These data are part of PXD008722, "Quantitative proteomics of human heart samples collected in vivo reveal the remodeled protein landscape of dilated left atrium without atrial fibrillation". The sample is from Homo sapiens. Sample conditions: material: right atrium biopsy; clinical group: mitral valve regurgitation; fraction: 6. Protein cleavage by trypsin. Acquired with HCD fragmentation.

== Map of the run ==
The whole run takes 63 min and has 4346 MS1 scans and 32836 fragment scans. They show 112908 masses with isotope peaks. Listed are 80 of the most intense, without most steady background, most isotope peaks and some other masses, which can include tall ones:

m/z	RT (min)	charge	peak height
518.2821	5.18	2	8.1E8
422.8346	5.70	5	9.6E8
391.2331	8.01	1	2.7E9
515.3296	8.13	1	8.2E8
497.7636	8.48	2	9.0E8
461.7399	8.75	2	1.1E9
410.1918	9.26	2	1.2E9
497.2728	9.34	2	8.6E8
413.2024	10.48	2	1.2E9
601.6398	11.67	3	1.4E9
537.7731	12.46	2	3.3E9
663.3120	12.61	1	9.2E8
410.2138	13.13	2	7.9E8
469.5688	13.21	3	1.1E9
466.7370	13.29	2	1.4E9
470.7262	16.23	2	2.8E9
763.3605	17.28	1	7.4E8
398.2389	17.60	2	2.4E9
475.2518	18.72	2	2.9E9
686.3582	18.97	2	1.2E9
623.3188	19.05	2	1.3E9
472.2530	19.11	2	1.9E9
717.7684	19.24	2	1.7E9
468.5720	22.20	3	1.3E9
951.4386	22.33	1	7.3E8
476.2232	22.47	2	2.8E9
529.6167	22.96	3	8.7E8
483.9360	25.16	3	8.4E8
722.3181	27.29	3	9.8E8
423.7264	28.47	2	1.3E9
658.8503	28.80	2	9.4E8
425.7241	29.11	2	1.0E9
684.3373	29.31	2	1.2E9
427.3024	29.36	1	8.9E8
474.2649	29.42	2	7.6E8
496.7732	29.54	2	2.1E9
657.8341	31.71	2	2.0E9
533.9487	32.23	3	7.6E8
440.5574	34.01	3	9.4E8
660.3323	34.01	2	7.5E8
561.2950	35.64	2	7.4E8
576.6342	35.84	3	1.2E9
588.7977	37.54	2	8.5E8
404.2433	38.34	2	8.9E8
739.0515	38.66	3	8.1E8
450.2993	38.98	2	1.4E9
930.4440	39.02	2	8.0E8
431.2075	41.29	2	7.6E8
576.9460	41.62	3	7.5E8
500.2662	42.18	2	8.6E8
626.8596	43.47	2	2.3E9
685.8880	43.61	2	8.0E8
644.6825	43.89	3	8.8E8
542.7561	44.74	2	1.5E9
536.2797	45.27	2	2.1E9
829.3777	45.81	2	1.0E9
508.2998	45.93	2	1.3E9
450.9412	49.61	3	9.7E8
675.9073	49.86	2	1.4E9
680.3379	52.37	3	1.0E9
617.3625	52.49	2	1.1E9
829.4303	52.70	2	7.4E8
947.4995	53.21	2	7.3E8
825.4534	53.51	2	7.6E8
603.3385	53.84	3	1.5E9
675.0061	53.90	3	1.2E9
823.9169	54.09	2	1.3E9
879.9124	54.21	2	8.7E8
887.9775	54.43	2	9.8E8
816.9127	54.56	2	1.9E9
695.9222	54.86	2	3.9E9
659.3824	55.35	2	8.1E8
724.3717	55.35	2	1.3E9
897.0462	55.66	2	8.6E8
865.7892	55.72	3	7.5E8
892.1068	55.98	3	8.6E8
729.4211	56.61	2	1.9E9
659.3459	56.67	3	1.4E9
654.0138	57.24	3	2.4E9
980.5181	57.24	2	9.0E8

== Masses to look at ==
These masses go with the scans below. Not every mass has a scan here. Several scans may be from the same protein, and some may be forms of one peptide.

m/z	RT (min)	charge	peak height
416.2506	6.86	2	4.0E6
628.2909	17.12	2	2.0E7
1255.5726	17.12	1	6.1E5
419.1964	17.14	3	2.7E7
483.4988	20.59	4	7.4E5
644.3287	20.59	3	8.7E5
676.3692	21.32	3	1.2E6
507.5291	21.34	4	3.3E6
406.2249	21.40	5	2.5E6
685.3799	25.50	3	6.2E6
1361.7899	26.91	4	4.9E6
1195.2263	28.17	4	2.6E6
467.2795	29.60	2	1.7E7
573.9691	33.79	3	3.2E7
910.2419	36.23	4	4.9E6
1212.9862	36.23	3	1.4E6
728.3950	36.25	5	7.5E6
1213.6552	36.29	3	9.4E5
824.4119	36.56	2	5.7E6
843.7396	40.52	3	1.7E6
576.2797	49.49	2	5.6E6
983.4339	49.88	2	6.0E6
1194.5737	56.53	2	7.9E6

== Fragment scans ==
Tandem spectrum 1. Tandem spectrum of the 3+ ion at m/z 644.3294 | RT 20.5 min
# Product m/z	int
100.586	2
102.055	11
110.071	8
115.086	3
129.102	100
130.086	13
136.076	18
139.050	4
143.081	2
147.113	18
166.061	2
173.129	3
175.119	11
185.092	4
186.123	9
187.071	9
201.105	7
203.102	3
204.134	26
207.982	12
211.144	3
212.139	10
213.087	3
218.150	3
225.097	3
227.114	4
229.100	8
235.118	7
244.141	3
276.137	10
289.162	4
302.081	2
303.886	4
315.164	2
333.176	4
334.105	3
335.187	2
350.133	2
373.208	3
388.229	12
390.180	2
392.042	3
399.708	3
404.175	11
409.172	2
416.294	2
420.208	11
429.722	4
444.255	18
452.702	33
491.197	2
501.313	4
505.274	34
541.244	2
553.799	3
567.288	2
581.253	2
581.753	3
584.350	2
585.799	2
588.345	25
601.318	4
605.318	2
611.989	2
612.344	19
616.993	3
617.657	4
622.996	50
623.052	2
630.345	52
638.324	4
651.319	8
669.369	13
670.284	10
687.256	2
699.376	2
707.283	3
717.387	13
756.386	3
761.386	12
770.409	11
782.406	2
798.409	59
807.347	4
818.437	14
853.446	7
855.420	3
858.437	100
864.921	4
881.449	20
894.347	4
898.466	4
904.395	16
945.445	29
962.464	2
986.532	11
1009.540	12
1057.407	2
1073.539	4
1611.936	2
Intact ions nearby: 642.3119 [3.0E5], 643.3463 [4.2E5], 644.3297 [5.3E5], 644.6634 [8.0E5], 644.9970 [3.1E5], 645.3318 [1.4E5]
Proposed sequence: SRLSPAGEM[Oxidation]KPMPLSEGK
Conf.: 99%
Protein: Bcl-2-like protein 13 (BCL2L13, Q9BXK5)
Labelled peaks: {"147.113": "y1", "204.134": "y2", "333.176": "y3", "420.208": "y4", "630.345": "y6", "761.386": "y7", "858.437": "y8", "429.722": "y8++", "986.532": "y9", "567.288": "y10++", "244.141": "b2", "444.255": "b4", "612.344": "b6", "669.369": "b7", "335.187": "b7++", "798.409": "b8", "399.708": "b8++", "945.445": "b9", "1073.539": "b10", "585.799": "b11++", "651.319": "b12++", "756.386": "b14++", "129.102": "y1-H2O", "130.086": "y1-NH3", "186.123": "y2-H2O", "315.164": "y3-H2O", "227.114": "b2-NH3", "881.449": "b9-CH4SO", "1009.540": "b10-CH4SO", "855.420": "b16-H2O++", "584.350": "a6", "770.409": "a8", "622.996": "precursor-CH4SO+++", "638.324": "precursor-H2O+++", "185.092": "int(SP)", "187.071": "int(GE)", "201.105": "int(PM-CO)", "211.144": "int(PL)", "229.100": "int(PM)", "276.137": "int(M[Oxidation]K)", "334.105": "int(GEM[Oxidation])", "102.055": "immonium E"}

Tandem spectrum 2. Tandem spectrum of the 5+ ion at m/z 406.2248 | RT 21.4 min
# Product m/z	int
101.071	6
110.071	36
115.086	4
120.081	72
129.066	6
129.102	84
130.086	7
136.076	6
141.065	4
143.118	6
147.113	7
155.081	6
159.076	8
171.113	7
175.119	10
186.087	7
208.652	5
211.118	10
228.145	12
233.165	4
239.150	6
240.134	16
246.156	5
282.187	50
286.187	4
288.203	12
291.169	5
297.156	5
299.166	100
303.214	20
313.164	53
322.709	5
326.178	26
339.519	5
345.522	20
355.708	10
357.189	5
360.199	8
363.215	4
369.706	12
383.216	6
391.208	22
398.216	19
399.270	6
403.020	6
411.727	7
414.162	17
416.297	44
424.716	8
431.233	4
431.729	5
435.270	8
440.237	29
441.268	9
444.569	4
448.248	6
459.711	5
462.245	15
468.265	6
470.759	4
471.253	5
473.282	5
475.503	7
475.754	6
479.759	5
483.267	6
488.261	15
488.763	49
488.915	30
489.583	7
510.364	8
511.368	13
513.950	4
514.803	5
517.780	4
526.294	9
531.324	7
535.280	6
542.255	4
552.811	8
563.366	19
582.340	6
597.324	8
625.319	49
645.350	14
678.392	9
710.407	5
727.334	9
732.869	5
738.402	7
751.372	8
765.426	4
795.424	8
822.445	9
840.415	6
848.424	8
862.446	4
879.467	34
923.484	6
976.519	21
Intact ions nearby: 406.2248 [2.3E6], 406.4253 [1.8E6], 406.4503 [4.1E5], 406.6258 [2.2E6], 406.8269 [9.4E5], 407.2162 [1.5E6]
Proposed sequence: ARYPHLGQKPGGSDFLRK
Conf.: 99%
Protein: cAMP-regulated phosphoprotein 19 (ARPP19, P56211)
Labelled peaks: {"147.113": "y1", "303.214": "y2", "416.297": "y3", "208.652": "y3++", "563.366": "y4", "282.187": "y4++", "678.392": "y5", "765.426": "y6", "383.216": "y6++", "822.445": "y7", "411.727": "y7++", "879.467": "y8", "440.237": "y8++", "976.519": "y9", "488.763": "y9++", "326.178": "y9+++", "552.811": "y10++", "645.350": "y12++", "468.265": "y13+++", "513.950": "y14+++", "228.145": "b2", "391.208": "b3", "488.261": "b4", "625.319": "b5", "313.164": "b5++", "738.402": "b6", "369.706": "b6++", "795.424": "b7", "398.216": "b7++", "923.484": "b8", "462.245": "b8++", "526.294": "b9++", "732.869": "b14++", "488.915": "b14+++", "129.102": "y1-H2O", "130.086": "y1-NH3", "286.187": "y2-NH3", "399.270": "y3-NH3", "862.446": "y8-NH3", "431.233": "y8-H2O++", "479.759": "y9-H2O++", "211.118": "b2-NH3", "517.780": "b9-NH3++", "363.215": "a3", "597.324": "a5", "710.407": "a6", "143.118": "int(LG-CO)", "155.081": "int(PG)", "171.113": "int(LG)", "186.087": "int(GQ)", "414.162": "int(PGGSD)", "101.071": "immonium Q", "110.071": "immonium H", "120.081": "immonium F", "136.076": "immonium Y"}

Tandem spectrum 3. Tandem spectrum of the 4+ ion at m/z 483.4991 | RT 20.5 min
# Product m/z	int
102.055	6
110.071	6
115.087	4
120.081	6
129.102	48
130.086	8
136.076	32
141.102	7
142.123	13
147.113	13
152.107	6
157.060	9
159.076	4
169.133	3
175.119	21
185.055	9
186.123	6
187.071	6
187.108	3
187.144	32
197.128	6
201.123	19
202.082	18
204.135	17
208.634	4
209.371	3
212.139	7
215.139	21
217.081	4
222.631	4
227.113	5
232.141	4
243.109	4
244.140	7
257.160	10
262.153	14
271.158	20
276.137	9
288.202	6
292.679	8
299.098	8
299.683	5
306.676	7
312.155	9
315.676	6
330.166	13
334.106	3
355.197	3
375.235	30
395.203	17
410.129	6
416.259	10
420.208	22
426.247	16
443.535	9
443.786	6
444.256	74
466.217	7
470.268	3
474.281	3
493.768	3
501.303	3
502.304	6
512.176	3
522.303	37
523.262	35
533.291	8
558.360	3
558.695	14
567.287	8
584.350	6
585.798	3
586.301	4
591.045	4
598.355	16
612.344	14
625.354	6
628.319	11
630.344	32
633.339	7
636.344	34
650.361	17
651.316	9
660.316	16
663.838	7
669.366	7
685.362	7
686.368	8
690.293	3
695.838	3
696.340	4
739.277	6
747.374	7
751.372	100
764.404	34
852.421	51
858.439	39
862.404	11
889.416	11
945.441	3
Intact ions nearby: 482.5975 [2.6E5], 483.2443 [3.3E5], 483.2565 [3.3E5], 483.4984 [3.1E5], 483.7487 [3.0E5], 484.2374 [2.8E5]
Same neutral mass as scan 1, in a different charge state and at about the same time. The peaks in common include scan 1's b11++, b12++, y1, y2, y4, y6, y8 and y10++.
Proposed sequence: SRLSPAGEM[Oxidation]KPMPLSEGK
Conf.: 99%
Protein: Bcl-2-like protein 13 (BCL2L13, Q9BXK5)
Labelled peaks: {"147.113": "y1", "204.135": "y2", "420.208": "y4", "533.291": "y5", "630.344": "y6", "315.676": "y6++", "858.439": "y8", "493.768": "y9++", "567.287": "y10++", "660.316": "y12++", "695.838": "y13++", "244.140": "b2", "444.256": "b4", "222.631": "b4++", "271.158": "b5++", "612.344": "b6", "306.676": "b6++", "669.366": "b7", "945.441": "b9", "585.798": "b11++", "651.316": "b12++", "129.102": "y1-H2O", "130.086": "y1-NH3", "186.123": "y2-H2O", "187.108": "y2-NH3", "628.319": "y12-CH4SO++", "663.838": "y13-CH4SO++", "227.113": "b2-NH3", "426.247": "b4-H2O", "262.153": "b5-H2O++", "416.259": "a4", "584.350": "a6", "312.155": "int(LSE-H2O)", "330.166": "int(LSE)", "334.106": "int(GEM[Oxidation])", "102.055": "immonium E", "586.301": "b11++ isotope", "696.340": "y13++ isotope"}

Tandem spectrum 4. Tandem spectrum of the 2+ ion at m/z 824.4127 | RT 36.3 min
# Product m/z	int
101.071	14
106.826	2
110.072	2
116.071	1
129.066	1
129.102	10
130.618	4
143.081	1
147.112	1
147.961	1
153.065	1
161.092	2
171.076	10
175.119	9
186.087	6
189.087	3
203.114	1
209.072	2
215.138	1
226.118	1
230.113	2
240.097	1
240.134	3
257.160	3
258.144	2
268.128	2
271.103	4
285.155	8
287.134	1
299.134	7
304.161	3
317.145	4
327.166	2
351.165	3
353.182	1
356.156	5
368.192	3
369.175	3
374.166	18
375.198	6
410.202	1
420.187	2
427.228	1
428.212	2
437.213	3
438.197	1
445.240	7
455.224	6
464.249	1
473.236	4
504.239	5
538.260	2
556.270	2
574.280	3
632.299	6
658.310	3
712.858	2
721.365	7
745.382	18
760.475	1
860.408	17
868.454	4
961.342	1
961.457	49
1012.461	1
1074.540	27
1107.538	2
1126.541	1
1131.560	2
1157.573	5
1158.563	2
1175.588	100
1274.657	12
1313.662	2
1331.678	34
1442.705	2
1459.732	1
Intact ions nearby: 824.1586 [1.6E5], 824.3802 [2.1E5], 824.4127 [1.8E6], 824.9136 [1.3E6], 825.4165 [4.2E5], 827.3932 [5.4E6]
Proposed sequence: STQGVTLTDLQEAER
Conf.: 99%
Protein: Protein phosphatase 1 regulatory subunit 12B (PPP1R12B, O60237)
Labelled peaks: {"175.119": "y1", "304.161": "y2", "375.198": "y3", "504.239": "y4", "632.299": "y5", "745.382": "y6", "860.408": "y7", "961.457": "y8", "1074.540": "y9", "1175.588": "y10", "1274.657": "y11", "1331.678": "y12", "1459.732": "y13", "189.087": "b2", "317.145": "b3", "374.166": "b4", "473.236": "b5", "574.280": "b6", "287.134": "y2-NH3", "1157.573": "y10-H2O", "1158.563": "y10-NH3", "1313.662": "y12-H2O", "1442.705": "y13-NH3", "721.365": "y13-H2O++", "171.076": "b2-H2O", "299.134": "b3-H2O", "356.156": "b4-H2O", "455.224": "b5-H2O", "556.270": "b6-H2O", "161.092": "a2", "445.240": "a5", "186.087": "int(QG)", "215.138": "int(TL)", "230.113": "int(TQ)", "240.134": "int(GVT-H2O)", "258.144": "int(GVT)", "285.155": "int(QGV)", "101.071": "immonium Q"}

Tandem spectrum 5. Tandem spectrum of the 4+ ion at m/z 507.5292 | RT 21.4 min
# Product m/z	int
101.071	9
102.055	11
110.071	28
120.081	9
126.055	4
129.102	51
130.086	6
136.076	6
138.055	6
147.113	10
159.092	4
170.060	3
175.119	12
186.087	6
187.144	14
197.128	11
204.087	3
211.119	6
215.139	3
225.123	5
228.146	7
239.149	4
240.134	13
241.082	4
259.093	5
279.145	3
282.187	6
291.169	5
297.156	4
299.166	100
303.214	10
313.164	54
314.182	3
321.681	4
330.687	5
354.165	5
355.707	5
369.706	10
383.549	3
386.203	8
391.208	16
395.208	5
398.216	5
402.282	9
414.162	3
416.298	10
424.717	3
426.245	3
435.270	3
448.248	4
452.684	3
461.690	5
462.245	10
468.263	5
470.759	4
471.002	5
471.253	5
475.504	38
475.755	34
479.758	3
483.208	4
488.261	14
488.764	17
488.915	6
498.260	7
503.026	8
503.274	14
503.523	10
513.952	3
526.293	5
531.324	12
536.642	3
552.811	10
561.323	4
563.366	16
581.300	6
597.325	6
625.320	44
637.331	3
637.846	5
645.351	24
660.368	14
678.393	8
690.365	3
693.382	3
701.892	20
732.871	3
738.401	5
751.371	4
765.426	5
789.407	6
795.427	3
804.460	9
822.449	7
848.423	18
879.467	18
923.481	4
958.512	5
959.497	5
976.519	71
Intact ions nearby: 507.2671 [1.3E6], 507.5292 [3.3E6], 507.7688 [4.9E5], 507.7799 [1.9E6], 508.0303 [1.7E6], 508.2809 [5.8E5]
Same neutral mass as scan 2, in a different charge state and at about the same time. Recurring here: that scan's y7, y8, y9, y9++, y10++, y12++, y13+++ and y14+++.
Proposed sequence: ARYPHLGQKPGGSDFLRK
Conf.: 99%
Protein: cAMP-regulated phosphoprotein 19 (ARPP19, P56211)
Labelled peaks: {"147.113": "y1", "303.214": "y2", "416.298": "y3", "563.366": "y4", "282.187": "y4++", "678.393": "y5", "765.426": "y6", "822.449": "y7", "879.467": "y8", "976.519": "y9", "488.764": "y9++", "552.811": "y10++", "645.351": "y12++", "701.892": "y13++", "468.263": "y13+++", "513.952": "y14+++", "228.146": "b2", "391.208": "b3", "488.261": "b4", "625.320": "b5", "313.164": "b5++", "738.401": "b6", "369.706": "b6++", "795.427": "b7", "398.216": "b7++", "923.481": "b8", "462.245": "b8++", "526.293": "b9++", "383.549": "b10+++", "732.871": "b14++", "488.915": "b14+++", "129.102": "y1-H2O", "130.086": "y1-NH3", "958.512": "y9-H2O", "959.497": "y9-NH3", "479.758": "y9-H2O++", "693.382": "y13-NH3++", "211.119": "b2-NH3", "597.325": "a5", "503.026": "precursor-H2O++++", "503.274": "precursor-NH3++++", "186.087": "int(GQ)", "314.182": "int(GQK)", "414.162": "int(PGGSD)", "101.071": "immonium Q", "110.071": "immonium H", "120.081": "immonium F", "136.076": "immonium Y", "503.523": "precursor-NH3++++ isotope"}

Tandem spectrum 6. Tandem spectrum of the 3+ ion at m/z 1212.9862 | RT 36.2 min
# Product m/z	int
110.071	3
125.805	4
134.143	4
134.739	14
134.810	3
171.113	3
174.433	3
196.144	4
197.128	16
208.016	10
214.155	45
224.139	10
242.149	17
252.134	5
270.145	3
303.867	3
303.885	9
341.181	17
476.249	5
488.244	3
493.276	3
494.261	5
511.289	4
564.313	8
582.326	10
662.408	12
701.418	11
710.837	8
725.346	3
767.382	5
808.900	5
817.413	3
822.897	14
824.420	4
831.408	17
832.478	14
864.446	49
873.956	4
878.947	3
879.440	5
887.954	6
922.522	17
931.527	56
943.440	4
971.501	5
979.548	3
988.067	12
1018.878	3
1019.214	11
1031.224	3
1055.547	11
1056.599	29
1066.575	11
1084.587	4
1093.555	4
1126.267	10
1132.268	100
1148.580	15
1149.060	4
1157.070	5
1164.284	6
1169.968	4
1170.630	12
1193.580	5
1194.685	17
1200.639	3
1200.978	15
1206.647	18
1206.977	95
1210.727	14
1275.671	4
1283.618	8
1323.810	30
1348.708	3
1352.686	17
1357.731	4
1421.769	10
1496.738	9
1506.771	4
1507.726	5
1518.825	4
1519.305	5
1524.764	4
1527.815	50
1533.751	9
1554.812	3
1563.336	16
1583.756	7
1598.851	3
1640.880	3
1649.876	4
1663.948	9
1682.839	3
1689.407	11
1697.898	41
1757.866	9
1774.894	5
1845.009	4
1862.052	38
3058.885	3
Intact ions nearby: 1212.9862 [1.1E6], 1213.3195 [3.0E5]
Proposed sequence: QLPTAAPDKTEVTGDHIPTPQDLPQRKPSLVASK picked at isotope +1
Conf.: 90%
Protein: cAMP-regulated phosphoprotein 19 (ARPP19, P56211)
Labelled peaks: {"701.418": "y7", "1210.727": "y11", "1323.810": "y12", "662.408": "y12++", "1663.948": "y15", "832.478": "y15++", "1862.052": "y17", "931.527": "y17++", "988.067": "y18++", "1056.599": "y19++", "1357.731": "y25++", "1421.769": "y26++", "1527.815": "y28++", "1563.336": "y29++", "1598.851": "y30++", "1697.898": "y32++", "1132.268": "y32+++", "1169.968": "y33+++", "242.149": "b2", "511.289": "b5", "582.326": "b6", "1524.764": "b15", "831.408": "b16++", "1774.894": "b17", "887.954": "b17++", "1157.070": "b22++", "1845.009": "y17-NH3", "922.522": "y17-H2O++", "979.548": "y18-NH3++", "1348.708": "y25-H2O++", "1518.825": "y28-H2O++", "1519.305": "y28-NH3++", "1554.812": "y29-NH3++", "224.139": "b2-H2O", "493.276": "b5-H2O", "494.261": "b5-NH3", "564.313": "b6-H2O", "1507.726": "b15-NH3", "822.897": "b16-NH3++", "1757.866": "b17-NH3", "878.947": "b17-H2O++", "879.440": "b17-NH3++", "214.155": "a2", "1206.647": "precursor-H2O+++", "1206.977": "precursor-NH3+++", "171.113": "int(VA)", "252.134": "int(PTA-H2O)", "270.145": "int(PTA)", "341.181": "int(PDK)", "110.071": "immonium H"}

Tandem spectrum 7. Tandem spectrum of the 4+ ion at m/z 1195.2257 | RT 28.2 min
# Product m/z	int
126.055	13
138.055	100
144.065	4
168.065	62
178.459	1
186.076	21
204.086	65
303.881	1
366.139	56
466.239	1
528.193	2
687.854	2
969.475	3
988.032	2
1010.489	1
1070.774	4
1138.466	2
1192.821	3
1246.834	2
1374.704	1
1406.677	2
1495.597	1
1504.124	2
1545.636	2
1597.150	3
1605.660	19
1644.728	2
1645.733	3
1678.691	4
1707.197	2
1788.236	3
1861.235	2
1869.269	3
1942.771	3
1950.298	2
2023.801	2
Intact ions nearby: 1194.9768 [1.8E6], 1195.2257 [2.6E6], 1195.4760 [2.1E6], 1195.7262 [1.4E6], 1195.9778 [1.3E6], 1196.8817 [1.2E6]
Proposed sequence: unidentified

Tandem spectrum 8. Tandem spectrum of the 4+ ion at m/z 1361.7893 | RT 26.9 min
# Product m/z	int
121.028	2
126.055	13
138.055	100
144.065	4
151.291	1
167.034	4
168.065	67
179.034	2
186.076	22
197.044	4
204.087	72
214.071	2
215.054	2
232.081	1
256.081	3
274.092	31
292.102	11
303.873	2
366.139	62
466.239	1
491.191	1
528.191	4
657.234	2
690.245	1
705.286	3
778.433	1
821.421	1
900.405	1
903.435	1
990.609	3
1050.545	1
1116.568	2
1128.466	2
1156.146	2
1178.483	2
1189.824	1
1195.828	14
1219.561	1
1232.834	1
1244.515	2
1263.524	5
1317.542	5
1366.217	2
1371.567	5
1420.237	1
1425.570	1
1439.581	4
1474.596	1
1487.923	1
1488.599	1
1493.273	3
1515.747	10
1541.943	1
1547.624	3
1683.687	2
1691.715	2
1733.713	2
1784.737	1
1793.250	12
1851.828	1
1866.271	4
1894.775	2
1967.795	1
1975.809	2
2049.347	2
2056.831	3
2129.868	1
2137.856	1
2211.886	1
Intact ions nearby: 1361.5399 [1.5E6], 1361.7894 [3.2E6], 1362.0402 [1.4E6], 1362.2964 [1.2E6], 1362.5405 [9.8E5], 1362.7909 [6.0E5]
Proposed sequence: SC[Carbamidomethyl]KDVDEC[Carbamidomethyl]ALGTHN[Glycan:HexNAc4Hex5Fuc1NeuAc1]C[Carbamidomethyl]SEAETC[Carbamidomethyl]HNIQGSFR picked at isotope +2
Conf.: 90%
Protein: Fibulin-2 (FBLN2, P98095)
Labelled peaks: {"466.239": "y4", "821.421": "y7", "1219.561": "y10", "491.191": "b4", "705.286": "b6", "1178.483": "b10", "2129.868": "y18-H2O", "138.055": "HexNAc fragment oxonium", "144.065": "HexNAc fragment oxonium", "168.065": "HexNAc-2H2O oxonium", "186.076": "HexNAc-H2O oxonium", "204.087": "HexNAc oxonium", "274.092": "NeuAc-H2O oxonium", "292.102": "NeuAc oxonium", "366.139": "HexHexNAc oxonium", "528.191": "Hex2HexNAc oxonium", "657.234": "HexHexNAcNeuAc oxonium", "1195.828": "Y1+++", "1244.515": "Y1+Fuc+++", "1263.524": "Y2+++", "1317.542": "Y3+++", "1371.567": "Y4+++", "1425.570": "Y5+++", "1691.715": "Y0++", "1793.250": "Y1++", "1866.271": "Y1+Fuc++", "1894.775": "Y2++", "1967.795": "Y2+Fuc++", "1975.809": "Y3++", "2056.831": "Y4++", "2137.856": "Y5++"}

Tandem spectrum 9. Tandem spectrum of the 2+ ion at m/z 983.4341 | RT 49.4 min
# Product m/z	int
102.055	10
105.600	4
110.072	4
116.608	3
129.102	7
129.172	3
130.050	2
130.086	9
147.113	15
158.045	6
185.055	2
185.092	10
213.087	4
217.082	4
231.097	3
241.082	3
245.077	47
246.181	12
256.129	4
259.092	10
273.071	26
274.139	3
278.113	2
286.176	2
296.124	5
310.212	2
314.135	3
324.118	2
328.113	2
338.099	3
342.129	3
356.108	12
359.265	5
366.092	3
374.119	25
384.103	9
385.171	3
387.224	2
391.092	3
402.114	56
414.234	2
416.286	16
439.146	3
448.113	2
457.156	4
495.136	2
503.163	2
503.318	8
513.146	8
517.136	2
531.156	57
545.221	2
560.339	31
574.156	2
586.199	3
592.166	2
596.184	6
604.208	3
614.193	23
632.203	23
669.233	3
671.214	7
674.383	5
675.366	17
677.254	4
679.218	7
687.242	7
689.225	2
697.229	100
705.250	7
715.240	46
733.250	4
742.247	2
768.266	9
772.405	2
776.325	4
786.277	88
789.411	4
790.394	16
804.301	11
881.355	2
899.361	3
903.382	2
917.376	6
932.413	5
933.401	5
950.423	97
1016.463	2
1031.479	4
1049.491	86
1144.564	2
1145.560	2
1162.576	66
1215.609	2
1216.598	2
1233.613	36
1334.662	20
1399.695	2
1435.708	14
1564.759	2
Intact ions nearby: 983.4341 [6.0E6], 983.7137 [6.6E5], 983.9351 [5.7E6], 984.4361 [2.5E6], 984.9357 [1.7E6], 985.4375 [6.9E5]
Proposed sequence: not identified

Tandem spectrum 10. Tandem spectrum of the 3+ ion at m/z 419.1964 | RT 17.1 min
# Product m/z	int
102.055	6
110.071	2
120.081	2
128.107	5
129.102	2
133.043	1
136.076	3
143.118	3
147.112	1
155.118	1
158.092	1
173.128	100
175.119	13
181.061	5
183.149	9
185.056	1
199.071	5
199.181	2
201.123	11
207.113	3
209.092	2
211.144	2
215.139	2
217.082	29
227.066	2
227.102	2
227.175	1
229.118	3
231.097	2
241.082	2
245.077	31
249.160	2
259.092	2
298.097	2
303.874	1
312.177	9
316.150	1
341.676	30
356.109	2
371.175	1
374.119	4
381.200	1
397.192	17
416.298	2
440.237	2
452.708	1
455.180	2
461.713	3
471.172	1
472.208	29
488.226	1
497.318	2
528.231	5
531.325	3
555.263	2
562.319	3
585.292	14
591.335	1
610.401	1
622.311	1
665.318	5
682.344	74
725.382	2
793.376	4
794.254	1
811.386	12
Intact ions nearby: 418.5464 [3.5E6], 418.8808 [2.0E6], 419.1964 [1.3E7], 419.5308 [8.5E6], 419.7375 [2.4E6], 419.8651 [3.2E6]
Proposed sequence: SLDEEPIC[Carbamidomethyl]HR
Conf.: 99%
Protein: Protein phosphatase 1 regulatory subunit 12B (PPP1R12B, O60237)
Labelled peaks: {"175.119": "y1", "312.177": "y2", "472.208": "y3", "585.292": "y4", "682.344": "y5", "341.676": "y5++", "811.386": "y6", "528.231": "y8++", "201.123": "b2", "316.150": "b3", "158.092": "y1-NH3", "455.180": "y3-NH3", "665.318": "y5-NH3", "793.376": "y6-H2O", "397.192": "y6-H2O++", "461.713": "y7-H2O++", "173.128": "a2", "183.149": "int(PI-CO)", "209.092": "int(EP-H2O)", "211.144": "int(PI)", "217.082": "int(DE-CO)", "227.066": "int(DE-H2O)", "227.102": "int(EP)", "229.118": "int(LD)", "231.097": "int(EE-CO)", "241.082": "int(EE-H2O)", "245.077": "int(DE)", "259.092": "int(EE)", "298.097": "int(C[Carbamidomethyl]H)", "356.109": "int(DEE-H2O)", "371.175": "int(PIC[Carbamidomethyl])", "374.119": "int(DEE)", "471.172": "int(DEEP)", "102.055": "immonium E", "110.071": "immonium H", "133.043": "immonium C(cam)"}

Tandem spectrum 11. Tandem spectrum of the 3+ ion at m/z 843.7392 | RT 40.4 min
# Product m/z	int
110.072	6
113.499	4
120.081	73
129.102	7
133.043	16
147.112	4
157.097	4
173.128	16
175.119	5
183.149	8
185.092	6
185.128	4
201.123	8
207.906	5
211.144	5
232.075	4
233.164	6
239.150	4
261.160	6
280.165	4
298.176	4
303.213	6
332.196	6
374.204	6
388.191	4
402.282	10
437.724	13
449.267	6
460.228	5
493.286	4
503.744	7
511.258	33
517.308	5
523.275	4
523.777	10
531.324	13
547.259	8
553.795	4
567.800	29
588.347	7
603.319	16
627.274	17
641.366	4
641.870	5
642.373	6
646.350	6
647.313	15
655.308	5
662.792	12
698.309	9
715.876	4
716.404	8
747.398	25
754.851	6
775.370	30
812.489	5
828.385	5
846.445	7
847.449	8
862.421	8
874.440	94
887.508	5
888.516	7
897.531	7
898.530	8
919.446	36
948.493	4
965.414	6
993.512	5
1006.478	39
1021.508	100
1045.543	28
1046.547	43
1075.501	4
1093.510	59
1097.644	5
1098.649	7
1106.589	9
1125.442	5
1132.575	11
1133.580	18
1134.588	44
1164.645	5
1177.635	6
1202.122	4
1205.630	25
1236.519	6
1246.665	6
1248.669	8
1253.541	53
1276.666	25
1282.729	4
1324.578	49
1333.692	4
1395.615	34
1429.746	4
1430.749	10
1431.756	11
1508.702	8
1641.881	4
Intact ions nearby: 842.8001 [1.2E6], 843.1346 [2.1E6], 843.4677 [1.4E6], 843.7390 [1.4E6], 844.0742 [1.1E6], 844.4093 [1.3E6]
Proposed sequence: VRFEDGAVFLAAC[Carbamidomethyl]SSGDTDEVRK
Conf.: 99%
Protein: Protein phosphatase 1 regulatory subunit 12B (PPP1R12B, O60237)
Labelled peaks: {"147.112": "y1", "303.213": "y2", "402.282": "y3", "531.324": "y4", "646.350": "y5", "747.398": "y6", "374.204": "y6++", "862.421": "y7", "919.446": "y8", "460.228": "y8++", "1006.478": "y9", "503.744": "y9++", "1093.510": "y10", "547.259": "y10++", "1253.541": "y11", "627.274": "y11++", "1324.578": "y12", "662.792": "y12++", "1395.615": "y13", "698.309": "y13++", "1508.702": "y14", "754.851": "y14++", "828.385": "y15++", "647.313": "b5", "775.370": "b7", "388.191": "b7++", "874.440": "b8", "437.724": "b8++", "1021.508": "b9", "511.258": "b9++", "1134.588": "b10", "567.800": "b10++", "1205.630": "b11", "603.319": "b11++", "1276.666": "b12", "129.102": "y1-H2O", "1075.501": "y10-H2O", "1236.519": "y11-NH3", "239.150": "b2-NH3", "120.081": "b2-NH3++", "846.445": "a8", "993.512": "a9", "1177.635": "a11", "1248.669": "a12", "185.128": "int(LA)", "232.075": "int(AC[Carbamidomethyl])", "233.164": "int(FL-CO)", "261.160": "int(FL)", "332.196": "int(FLA)", "133.043": "immonium C(cam)"}

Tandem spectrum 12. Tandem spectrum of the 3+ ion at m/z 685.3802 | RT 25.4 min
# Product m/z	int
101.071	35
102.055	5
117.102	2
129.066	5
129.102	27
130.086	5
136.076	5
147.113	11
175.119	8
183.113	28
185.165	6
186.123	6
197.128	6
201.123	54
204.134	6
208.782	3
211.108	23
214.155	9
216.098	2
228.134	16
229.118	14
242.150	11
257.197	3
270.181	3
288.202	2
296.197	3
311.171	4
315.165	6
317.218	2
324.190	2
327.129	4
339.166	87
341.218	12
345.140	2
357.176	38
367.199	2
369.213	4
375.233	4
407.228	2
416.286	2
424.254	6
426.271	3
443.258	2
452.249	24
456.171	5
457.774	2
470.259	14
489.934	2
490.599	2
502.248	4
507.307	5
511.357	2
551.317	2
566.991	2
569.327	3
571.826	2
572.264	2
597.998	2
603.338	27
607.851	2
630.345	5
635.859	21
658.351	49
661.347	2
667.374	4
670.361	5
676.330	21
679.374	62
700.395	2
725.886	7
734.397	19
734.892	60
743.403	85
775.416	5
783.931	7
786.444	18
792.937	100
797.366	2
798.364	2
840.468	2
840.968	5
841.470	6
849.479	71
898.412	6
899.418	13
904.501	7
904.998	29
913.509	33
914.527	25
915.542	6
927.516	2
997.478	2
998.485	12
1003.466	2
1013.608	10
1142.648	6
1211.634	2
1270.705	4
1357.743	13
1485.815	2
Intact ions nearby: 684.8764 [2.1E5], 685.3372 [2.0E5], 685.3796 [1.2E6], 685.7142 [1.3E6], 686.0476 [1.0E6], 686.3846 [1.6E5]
Proposed sequence: no reliable match

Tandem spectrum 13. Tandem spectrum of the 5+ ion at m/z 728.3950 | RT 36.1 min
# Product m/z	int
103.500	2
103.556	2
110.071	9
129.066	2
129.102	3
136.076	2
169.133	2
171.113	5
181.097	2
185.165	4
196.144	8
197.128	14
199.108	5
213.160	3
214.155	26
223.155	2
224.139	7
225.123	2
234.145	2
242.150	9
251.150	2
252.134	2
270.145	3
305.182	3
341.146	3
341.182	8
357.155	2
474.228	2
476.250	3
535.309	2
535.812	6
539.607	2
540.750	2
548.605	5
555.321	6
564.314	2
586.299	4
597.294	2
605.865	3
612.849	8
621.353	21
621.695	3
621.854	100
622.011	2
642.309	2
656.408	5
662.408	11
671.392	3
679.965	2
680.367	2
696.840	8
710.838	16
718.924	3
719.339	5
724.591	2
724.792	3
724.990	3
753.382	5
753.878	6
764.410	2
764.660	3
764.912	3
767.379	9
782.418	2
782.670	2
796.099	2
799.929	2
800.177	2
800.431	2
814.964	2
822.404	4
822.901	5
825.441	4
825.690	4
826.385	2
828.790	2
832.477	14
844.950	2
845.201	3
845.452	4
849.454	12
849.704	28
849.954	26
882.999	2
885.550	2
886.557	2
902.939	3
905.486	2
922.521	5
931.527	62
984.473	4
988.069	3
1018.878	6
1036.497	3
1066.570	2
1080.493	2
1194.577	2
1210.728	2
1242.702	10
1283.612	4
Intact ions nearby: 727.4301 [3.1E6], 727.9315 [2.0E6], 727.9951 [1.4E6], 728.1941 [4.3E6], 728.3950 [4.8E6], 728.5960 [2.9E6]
Proposed sequence: QLPTAAPDKTEVTGDHIPTPQDLPQRKPSLVASK picked at isotope +2
Conf.: 90%
Protein: cAMP-regulated phosphoprotein 19 (ARPP19, P56211)
Labelled peaks: {"234.145": "y2", "305.182": "y3", "1210.728": "y11", "605.865": "y11++", "662.408": "y12++", "832.477": "y15++", "555.321": "y15+++", "882.999": "y16++", "931.527": "y17++", "621.353": "y17+++", "988.069": "y18++", "828.790": "y23+++", "905.486": "y25+++", "1018.878": "y28+++", "242.150": "b2", "129.102": "y1-H2O", "922.521": "y17-H2O++", "224.139": "b2-H2O", "225.123": "b2-NH3", "564.314": "b6-H2O", "753.878": "b15-H2O++", "822.404": "b16-H2O++", "822.901": "b16-NH3++", "214.155": "a2", "724.591": "precursor-NH3^5", "252.134": "int(PTA-H2O)", "270.145": "int(PTA)", "341.146": "int(PQD)", "341.182": "int(PDK)", "110.071": "immonium H", "724.792": "precursor-NH3^5 isotope", "724.990": "precursor-NH3^5 2nd isotope"}

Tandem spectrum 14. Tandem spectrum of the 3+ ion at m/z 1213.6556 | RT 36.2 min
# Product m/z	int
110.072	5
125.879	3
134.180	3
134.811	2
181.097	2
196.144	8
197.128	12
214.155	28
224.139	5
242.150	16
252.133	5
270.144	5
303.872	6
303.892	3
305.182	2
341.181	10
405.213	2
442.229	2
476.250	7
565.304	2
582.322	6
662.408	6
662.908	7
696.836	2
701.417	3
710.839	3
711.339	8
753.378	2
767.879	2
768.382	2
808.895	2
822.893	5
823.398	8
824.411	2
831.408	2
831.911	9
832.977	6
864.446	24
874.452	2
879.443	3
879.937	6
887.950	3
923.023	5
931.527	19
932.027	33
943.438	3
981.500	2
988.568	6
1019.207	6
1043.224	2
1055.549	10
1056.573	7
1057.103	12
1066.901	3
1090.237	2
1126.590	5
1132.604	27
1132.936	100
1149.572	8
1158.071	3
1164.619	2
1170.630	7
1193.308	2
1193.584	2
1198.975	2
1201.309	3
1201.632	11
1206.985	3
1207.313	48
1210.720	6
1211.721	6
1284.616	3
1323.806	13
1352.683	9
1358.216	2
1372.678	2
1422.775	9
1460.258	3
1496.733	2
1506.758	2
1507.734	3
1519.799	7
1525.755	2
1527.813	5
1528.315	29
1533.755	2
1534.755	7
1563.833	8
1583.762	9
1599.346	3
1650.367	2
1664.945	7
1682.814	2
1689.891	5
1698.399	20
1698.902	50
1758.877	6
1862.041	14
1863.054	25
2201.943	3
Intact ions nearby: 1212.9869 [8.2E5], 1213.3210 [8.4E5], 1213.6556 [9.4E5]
Proposed sequence: QLPTAAPDKTEVTGDHIPTPQ[Deamidated]DLPQRKPSLVASK picked at isotope +2
Conf.: 90%
Protein: cAMP-regulated phosphoprotein 19 (ARPP19, P56211)
Labelled peaks: {"305.182": "y3", "701.417": "y7", "1210.720": "y11", "1323.806": "y12", "662.408": "y12++", "1664.945": "y15", "832.977": "y15++", "1863.054": "y17", "932.027": "y17++", "988.568": "y18++", "1057.103": "y19++", "1358.216": "y25++", "1528.315": "y28++", "1563.833": "y29++", "1599.346": "y30++", "1698.399": "y32++", "1132.604": "y32+++", "242.150": "b2", "582.322": "b6", "1352.683": "b13", "831.408": "b16++", "887.950": "b17++", "923.023": "y17-H2O++", "1519.799": "y28-NH3++", "1689.891": "y32-NH3++", "224.139": "b2-H2O", "565.304": "b6-NH3", "1506.758": "b15-H2O", "1507.734": "b15-NH3", "822.893": "b16-NH3++", "879.443": "b17-NH3++", "1460.258": "b27-NH3++", "214.155": "a2", "1206.985": "precursor-H2O+++", "1207.313": "precursor-NH3+++", "252.133": "int(PTA-H2O)", "270.144": "int(PTA)", "341.181": "int(PDK)", "442.229": "int(PDKT)", "110.072": "immonium H", "662.908": "y12++ isotope", "823.398": "b16-NH3++ isotope", "831.911": "b16++ isotope", "879.937": "b17-NH3++ isotope", "1132.936": "y32+++ isotope", "1211.721": "y11 isotope", "1698.902": "y32++ isotope"}

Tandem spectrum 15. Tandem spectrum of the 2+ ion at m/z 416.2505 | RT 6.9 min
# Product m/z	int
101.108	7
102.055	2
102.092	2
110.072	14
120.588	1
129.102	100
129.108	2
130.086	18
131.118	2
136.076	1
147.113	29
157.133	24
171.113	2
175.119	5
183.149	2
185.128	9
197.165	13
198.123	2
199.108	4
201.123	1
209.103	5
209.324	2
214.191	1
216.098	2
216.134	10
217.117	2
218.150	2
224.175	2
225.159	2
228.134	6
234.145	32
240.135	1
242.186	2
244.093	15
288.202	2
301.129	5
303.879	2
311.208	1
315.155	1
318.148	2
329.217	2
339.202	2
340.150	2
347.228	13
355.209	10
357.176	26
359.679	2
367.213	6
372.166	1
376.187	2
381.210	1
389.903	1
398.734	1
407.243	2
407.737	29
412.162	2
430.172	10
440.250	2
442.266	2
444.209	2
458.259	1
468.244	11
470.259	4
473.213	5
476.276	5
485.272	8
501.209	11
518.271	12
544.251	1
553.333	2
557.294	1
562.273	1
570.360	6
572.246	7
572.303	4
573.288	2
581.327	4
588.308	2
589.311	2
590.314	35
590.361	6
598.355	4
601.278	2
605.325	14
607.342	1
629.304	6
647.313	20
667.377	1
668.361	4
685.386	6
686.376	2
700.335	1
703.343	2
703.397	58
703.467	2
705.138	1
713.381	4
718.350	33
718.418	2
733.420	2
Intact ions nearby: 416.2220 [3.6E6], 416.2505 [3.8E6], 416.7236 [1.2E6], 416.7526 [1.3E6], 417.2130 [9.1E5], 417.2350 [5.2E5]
Proposed sequence: KLNEISK
Conf.: 95%
Protein: Galectin-3 (LGALS3, P17931) (or a close relative)
Labelled peaks: {"147.113": "y1", "234.145": "y2", "347.228": "y3", "476.276": "y4", "590.314": "y5", "703.397": "y6", "242.186": "b2", "485.272": "b4", "598.355": "b5", "685.386": "b6", "129.102": "y1-H2O", "130.086": "y1-NH3", "216.134": "y2-H2O", "217.117": "y2-NH3", "329.217": "y3-H2O", "458.259": "y4-H2O", "572.303": "y5-H2O", "573.288": "y5-NH3", "686.376": "y6-NH3", "224.175": "b2-H2O", "225.159": "b2-NH3", "339.202": "b3-NH3", "468.244": "b4-NH3", "581.327": "b5-NH3", "667.377": "b6-H2O", "668.361": "b6-NH3", "101.108": "a1", "214.191": "a2", "570.360": "a5", "407.243": "precursor-H2O++", "407.737": "precursor-NH3++", "201.123": "int(IS)", "216.098": "int(NE-CO)", "228.134": "int(LN)", "244.093": "int(NE)", "357.176": "int(LNE)", "444.209": "int(NEIS)", "470.259": "int(LNEI)", "102.055": "immonium E"}
Another precursor seems to contribute: LAEYHAK (2+, m/z 416.22): b2 185.128, y2 218.150, y3 355.209, y4 518.271, y5 647.313, y6 718.350

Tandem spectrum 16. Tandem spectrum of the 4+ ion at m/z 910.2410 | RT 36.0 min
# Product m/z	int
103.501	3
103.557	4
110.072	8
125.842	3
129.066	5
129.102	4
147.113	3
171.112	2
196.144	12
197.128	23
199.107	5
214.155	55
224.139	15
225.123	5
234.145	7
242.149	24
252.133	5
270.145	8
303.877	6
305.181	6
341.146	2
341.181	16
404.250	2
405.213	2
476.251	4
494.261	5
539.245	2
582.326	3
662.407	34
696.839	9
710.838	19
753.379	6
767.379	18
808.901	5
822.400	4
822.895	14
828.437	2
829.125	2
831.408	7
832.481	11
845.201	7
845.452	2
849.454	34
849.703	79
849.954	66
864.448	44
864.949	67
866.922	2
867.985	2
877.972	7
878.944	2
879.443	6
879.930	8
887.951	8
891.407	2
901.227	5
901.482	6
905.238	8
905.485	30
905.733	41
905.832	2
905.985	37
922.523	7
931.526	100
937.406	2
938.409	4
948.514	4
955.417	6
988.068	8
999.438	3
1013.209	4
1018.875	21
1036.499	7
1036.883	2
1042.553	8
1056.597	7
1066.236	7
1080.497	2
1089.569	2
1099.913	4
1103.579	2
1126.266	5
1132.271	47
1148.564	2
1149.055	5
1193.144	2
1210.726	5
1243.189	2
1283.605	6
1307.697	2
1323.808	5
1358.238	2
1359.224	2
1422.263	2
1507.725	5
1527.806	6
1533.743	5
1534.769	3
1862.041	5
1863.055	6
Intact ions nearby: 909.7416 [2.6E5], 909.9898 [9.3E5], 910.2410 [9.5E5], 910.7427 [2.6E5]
Proposed sequence: QLPTAAPDKTEVTGDHIPTPQDLPQRKPSLVASK picked at isotope +2
Conf.: 99%
Protein: cAMP-regulated phosphoprotein 19 (ARPP19, P56211)
Labelled peaks: {"147.113": "y1", "234.145": "y2", "305.181": "y3", "404.250": "y4", "1210.726": "y11", "1323.808": "y12", "662.407": "y12++", "832.481": "y15++", "1862.041": "y17", "931.526": "y17++", "988.068": "y18++", "1056.597": "y19++", "1193.144": "y22++", "905.485": "y25+++", "1527.806": "y28++", "1018.875": "y28+++", "1042.553": "y29+++", "1066.236": "y30+++", "1099.913": "y31+++", "1132.271": "y32+++", "849.454": "y32++++", "242.149": "b2", "582.326": "b6", "831.408": "b16++", "887.951": "b17++", "129.102": "y1-H2O", "922.523": "y17-H2O++", "224.139": "b2-H2O", "225.123": "b2-NH3", "494.261": "b5-NH3", "1507.725": "b15-NH3", "822.400": "b16-H2O++", "822.895": "b16-NH3++", "878.944": "b17-H2O++", "879.443": "b17-NH3++", "1148.564": "b22-NH3++", "214.155": "a2", "905.238": "precursor-H2O++++", "171.112": "int(VA)", "199.107": "int(PT)", "252.133": "int(PTA-H2O)", "270.145": "int(PTA)", "341.146": "int(PQD)", "341.181": "int(PDK)", "539.245": "int(PTPQD)", "110.072": "immonium H", "849.703": "y32++++ isotope", "849.954": "y32++++ 2nd isotope", "1863.055": "y17 isotope"}

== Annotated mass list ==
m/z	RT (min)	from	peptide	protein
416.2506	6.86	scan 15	KLNEISK	LGALS3 (or a close relative)
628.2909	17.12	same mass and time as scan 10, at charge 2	SLDEEPIC[Carbamidomethyl]HR	PPP1R12B
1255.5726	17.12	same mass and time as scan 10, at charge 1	SLDEEPIC[Carbamidomethyl]HR	PPP1R12B
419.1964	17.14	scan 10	SLDEEPIC[Carbamidomethyl]HR	PPP1R12B
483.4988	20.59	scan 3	SRLSPAGEM[Oxidation]KPMPLSEGK	BCL2L13
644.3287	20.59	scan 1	SRLSPAGEM[Oxidation]KPMPLSEGK	BCL2L13
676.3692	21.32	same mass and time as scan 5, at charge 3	ARYPHLGQKPGGSDFLRK	ARPP19
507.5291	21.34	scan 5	ARYPHLGQKPGGSDFLRK	ARPP19
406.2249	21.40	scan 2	ARYPHLGQKPGGSDFLRK	ARPP19
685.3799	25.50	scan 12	unknown	-
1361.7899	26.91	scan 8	SC[Carbamidomethyl]KDVDEC[Carbamidomethyl]ALGTHN[Glycan:HexNAc4Hex5Fuc1NeuAc1]C[Carbamidomethyl]SEAETC[Carbamidomethyl]HNIQGSFR picked at isotope +2	FBLN2
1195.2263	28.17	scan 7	unknown	-
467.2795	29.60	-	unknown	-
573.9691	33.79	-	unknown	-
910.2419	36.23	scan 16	QLPTAAPDKTEVTGDHIPTPQDLPQRKPSLVASK picked at isotope +2	ARPP19
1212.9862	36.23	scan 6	QLPTAAPDKTEVTGDHIPTPQDLPQRKPSLVASK picked at isotope +1	ARPP19
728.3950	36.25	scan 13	QLPTAAPDKTEVTGDHIPTPQDLPQRKPSLVASK picked at isotope +2	ARPP19
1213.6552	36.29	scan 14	QLPTAAPDKTEVTGDHIPTPQ[Deamidated]DLPQRKPSLVASK picked at isotope +2	ARPP19
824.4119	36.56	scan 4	STQGVTLTDLQEAER	PPP1R12B
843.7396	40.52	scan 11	VRFEDGAVFLAAC[Carbamidomethyl]SSGDTDEVRK	PPP1R12B
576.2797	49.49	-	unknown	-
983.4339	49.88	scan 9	unknown	-
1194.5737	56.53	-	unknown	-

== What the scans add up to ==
- Scans 2, 5, 6, 13, 14 and 16: 2 peptides of cAMP-regulated phosphoprotein 19 (ARPP19, P56211). These scans cover residues 34-51 and 76-109 of its 112 residues.
- Scans 4, 10 and 11: 3 peptides of Protein phosphatase 1 regulatory subunit 12B (PPP1R12B, O60237). These scans cover residues 54-76, 645-659 and 711-720 of its 982 residues.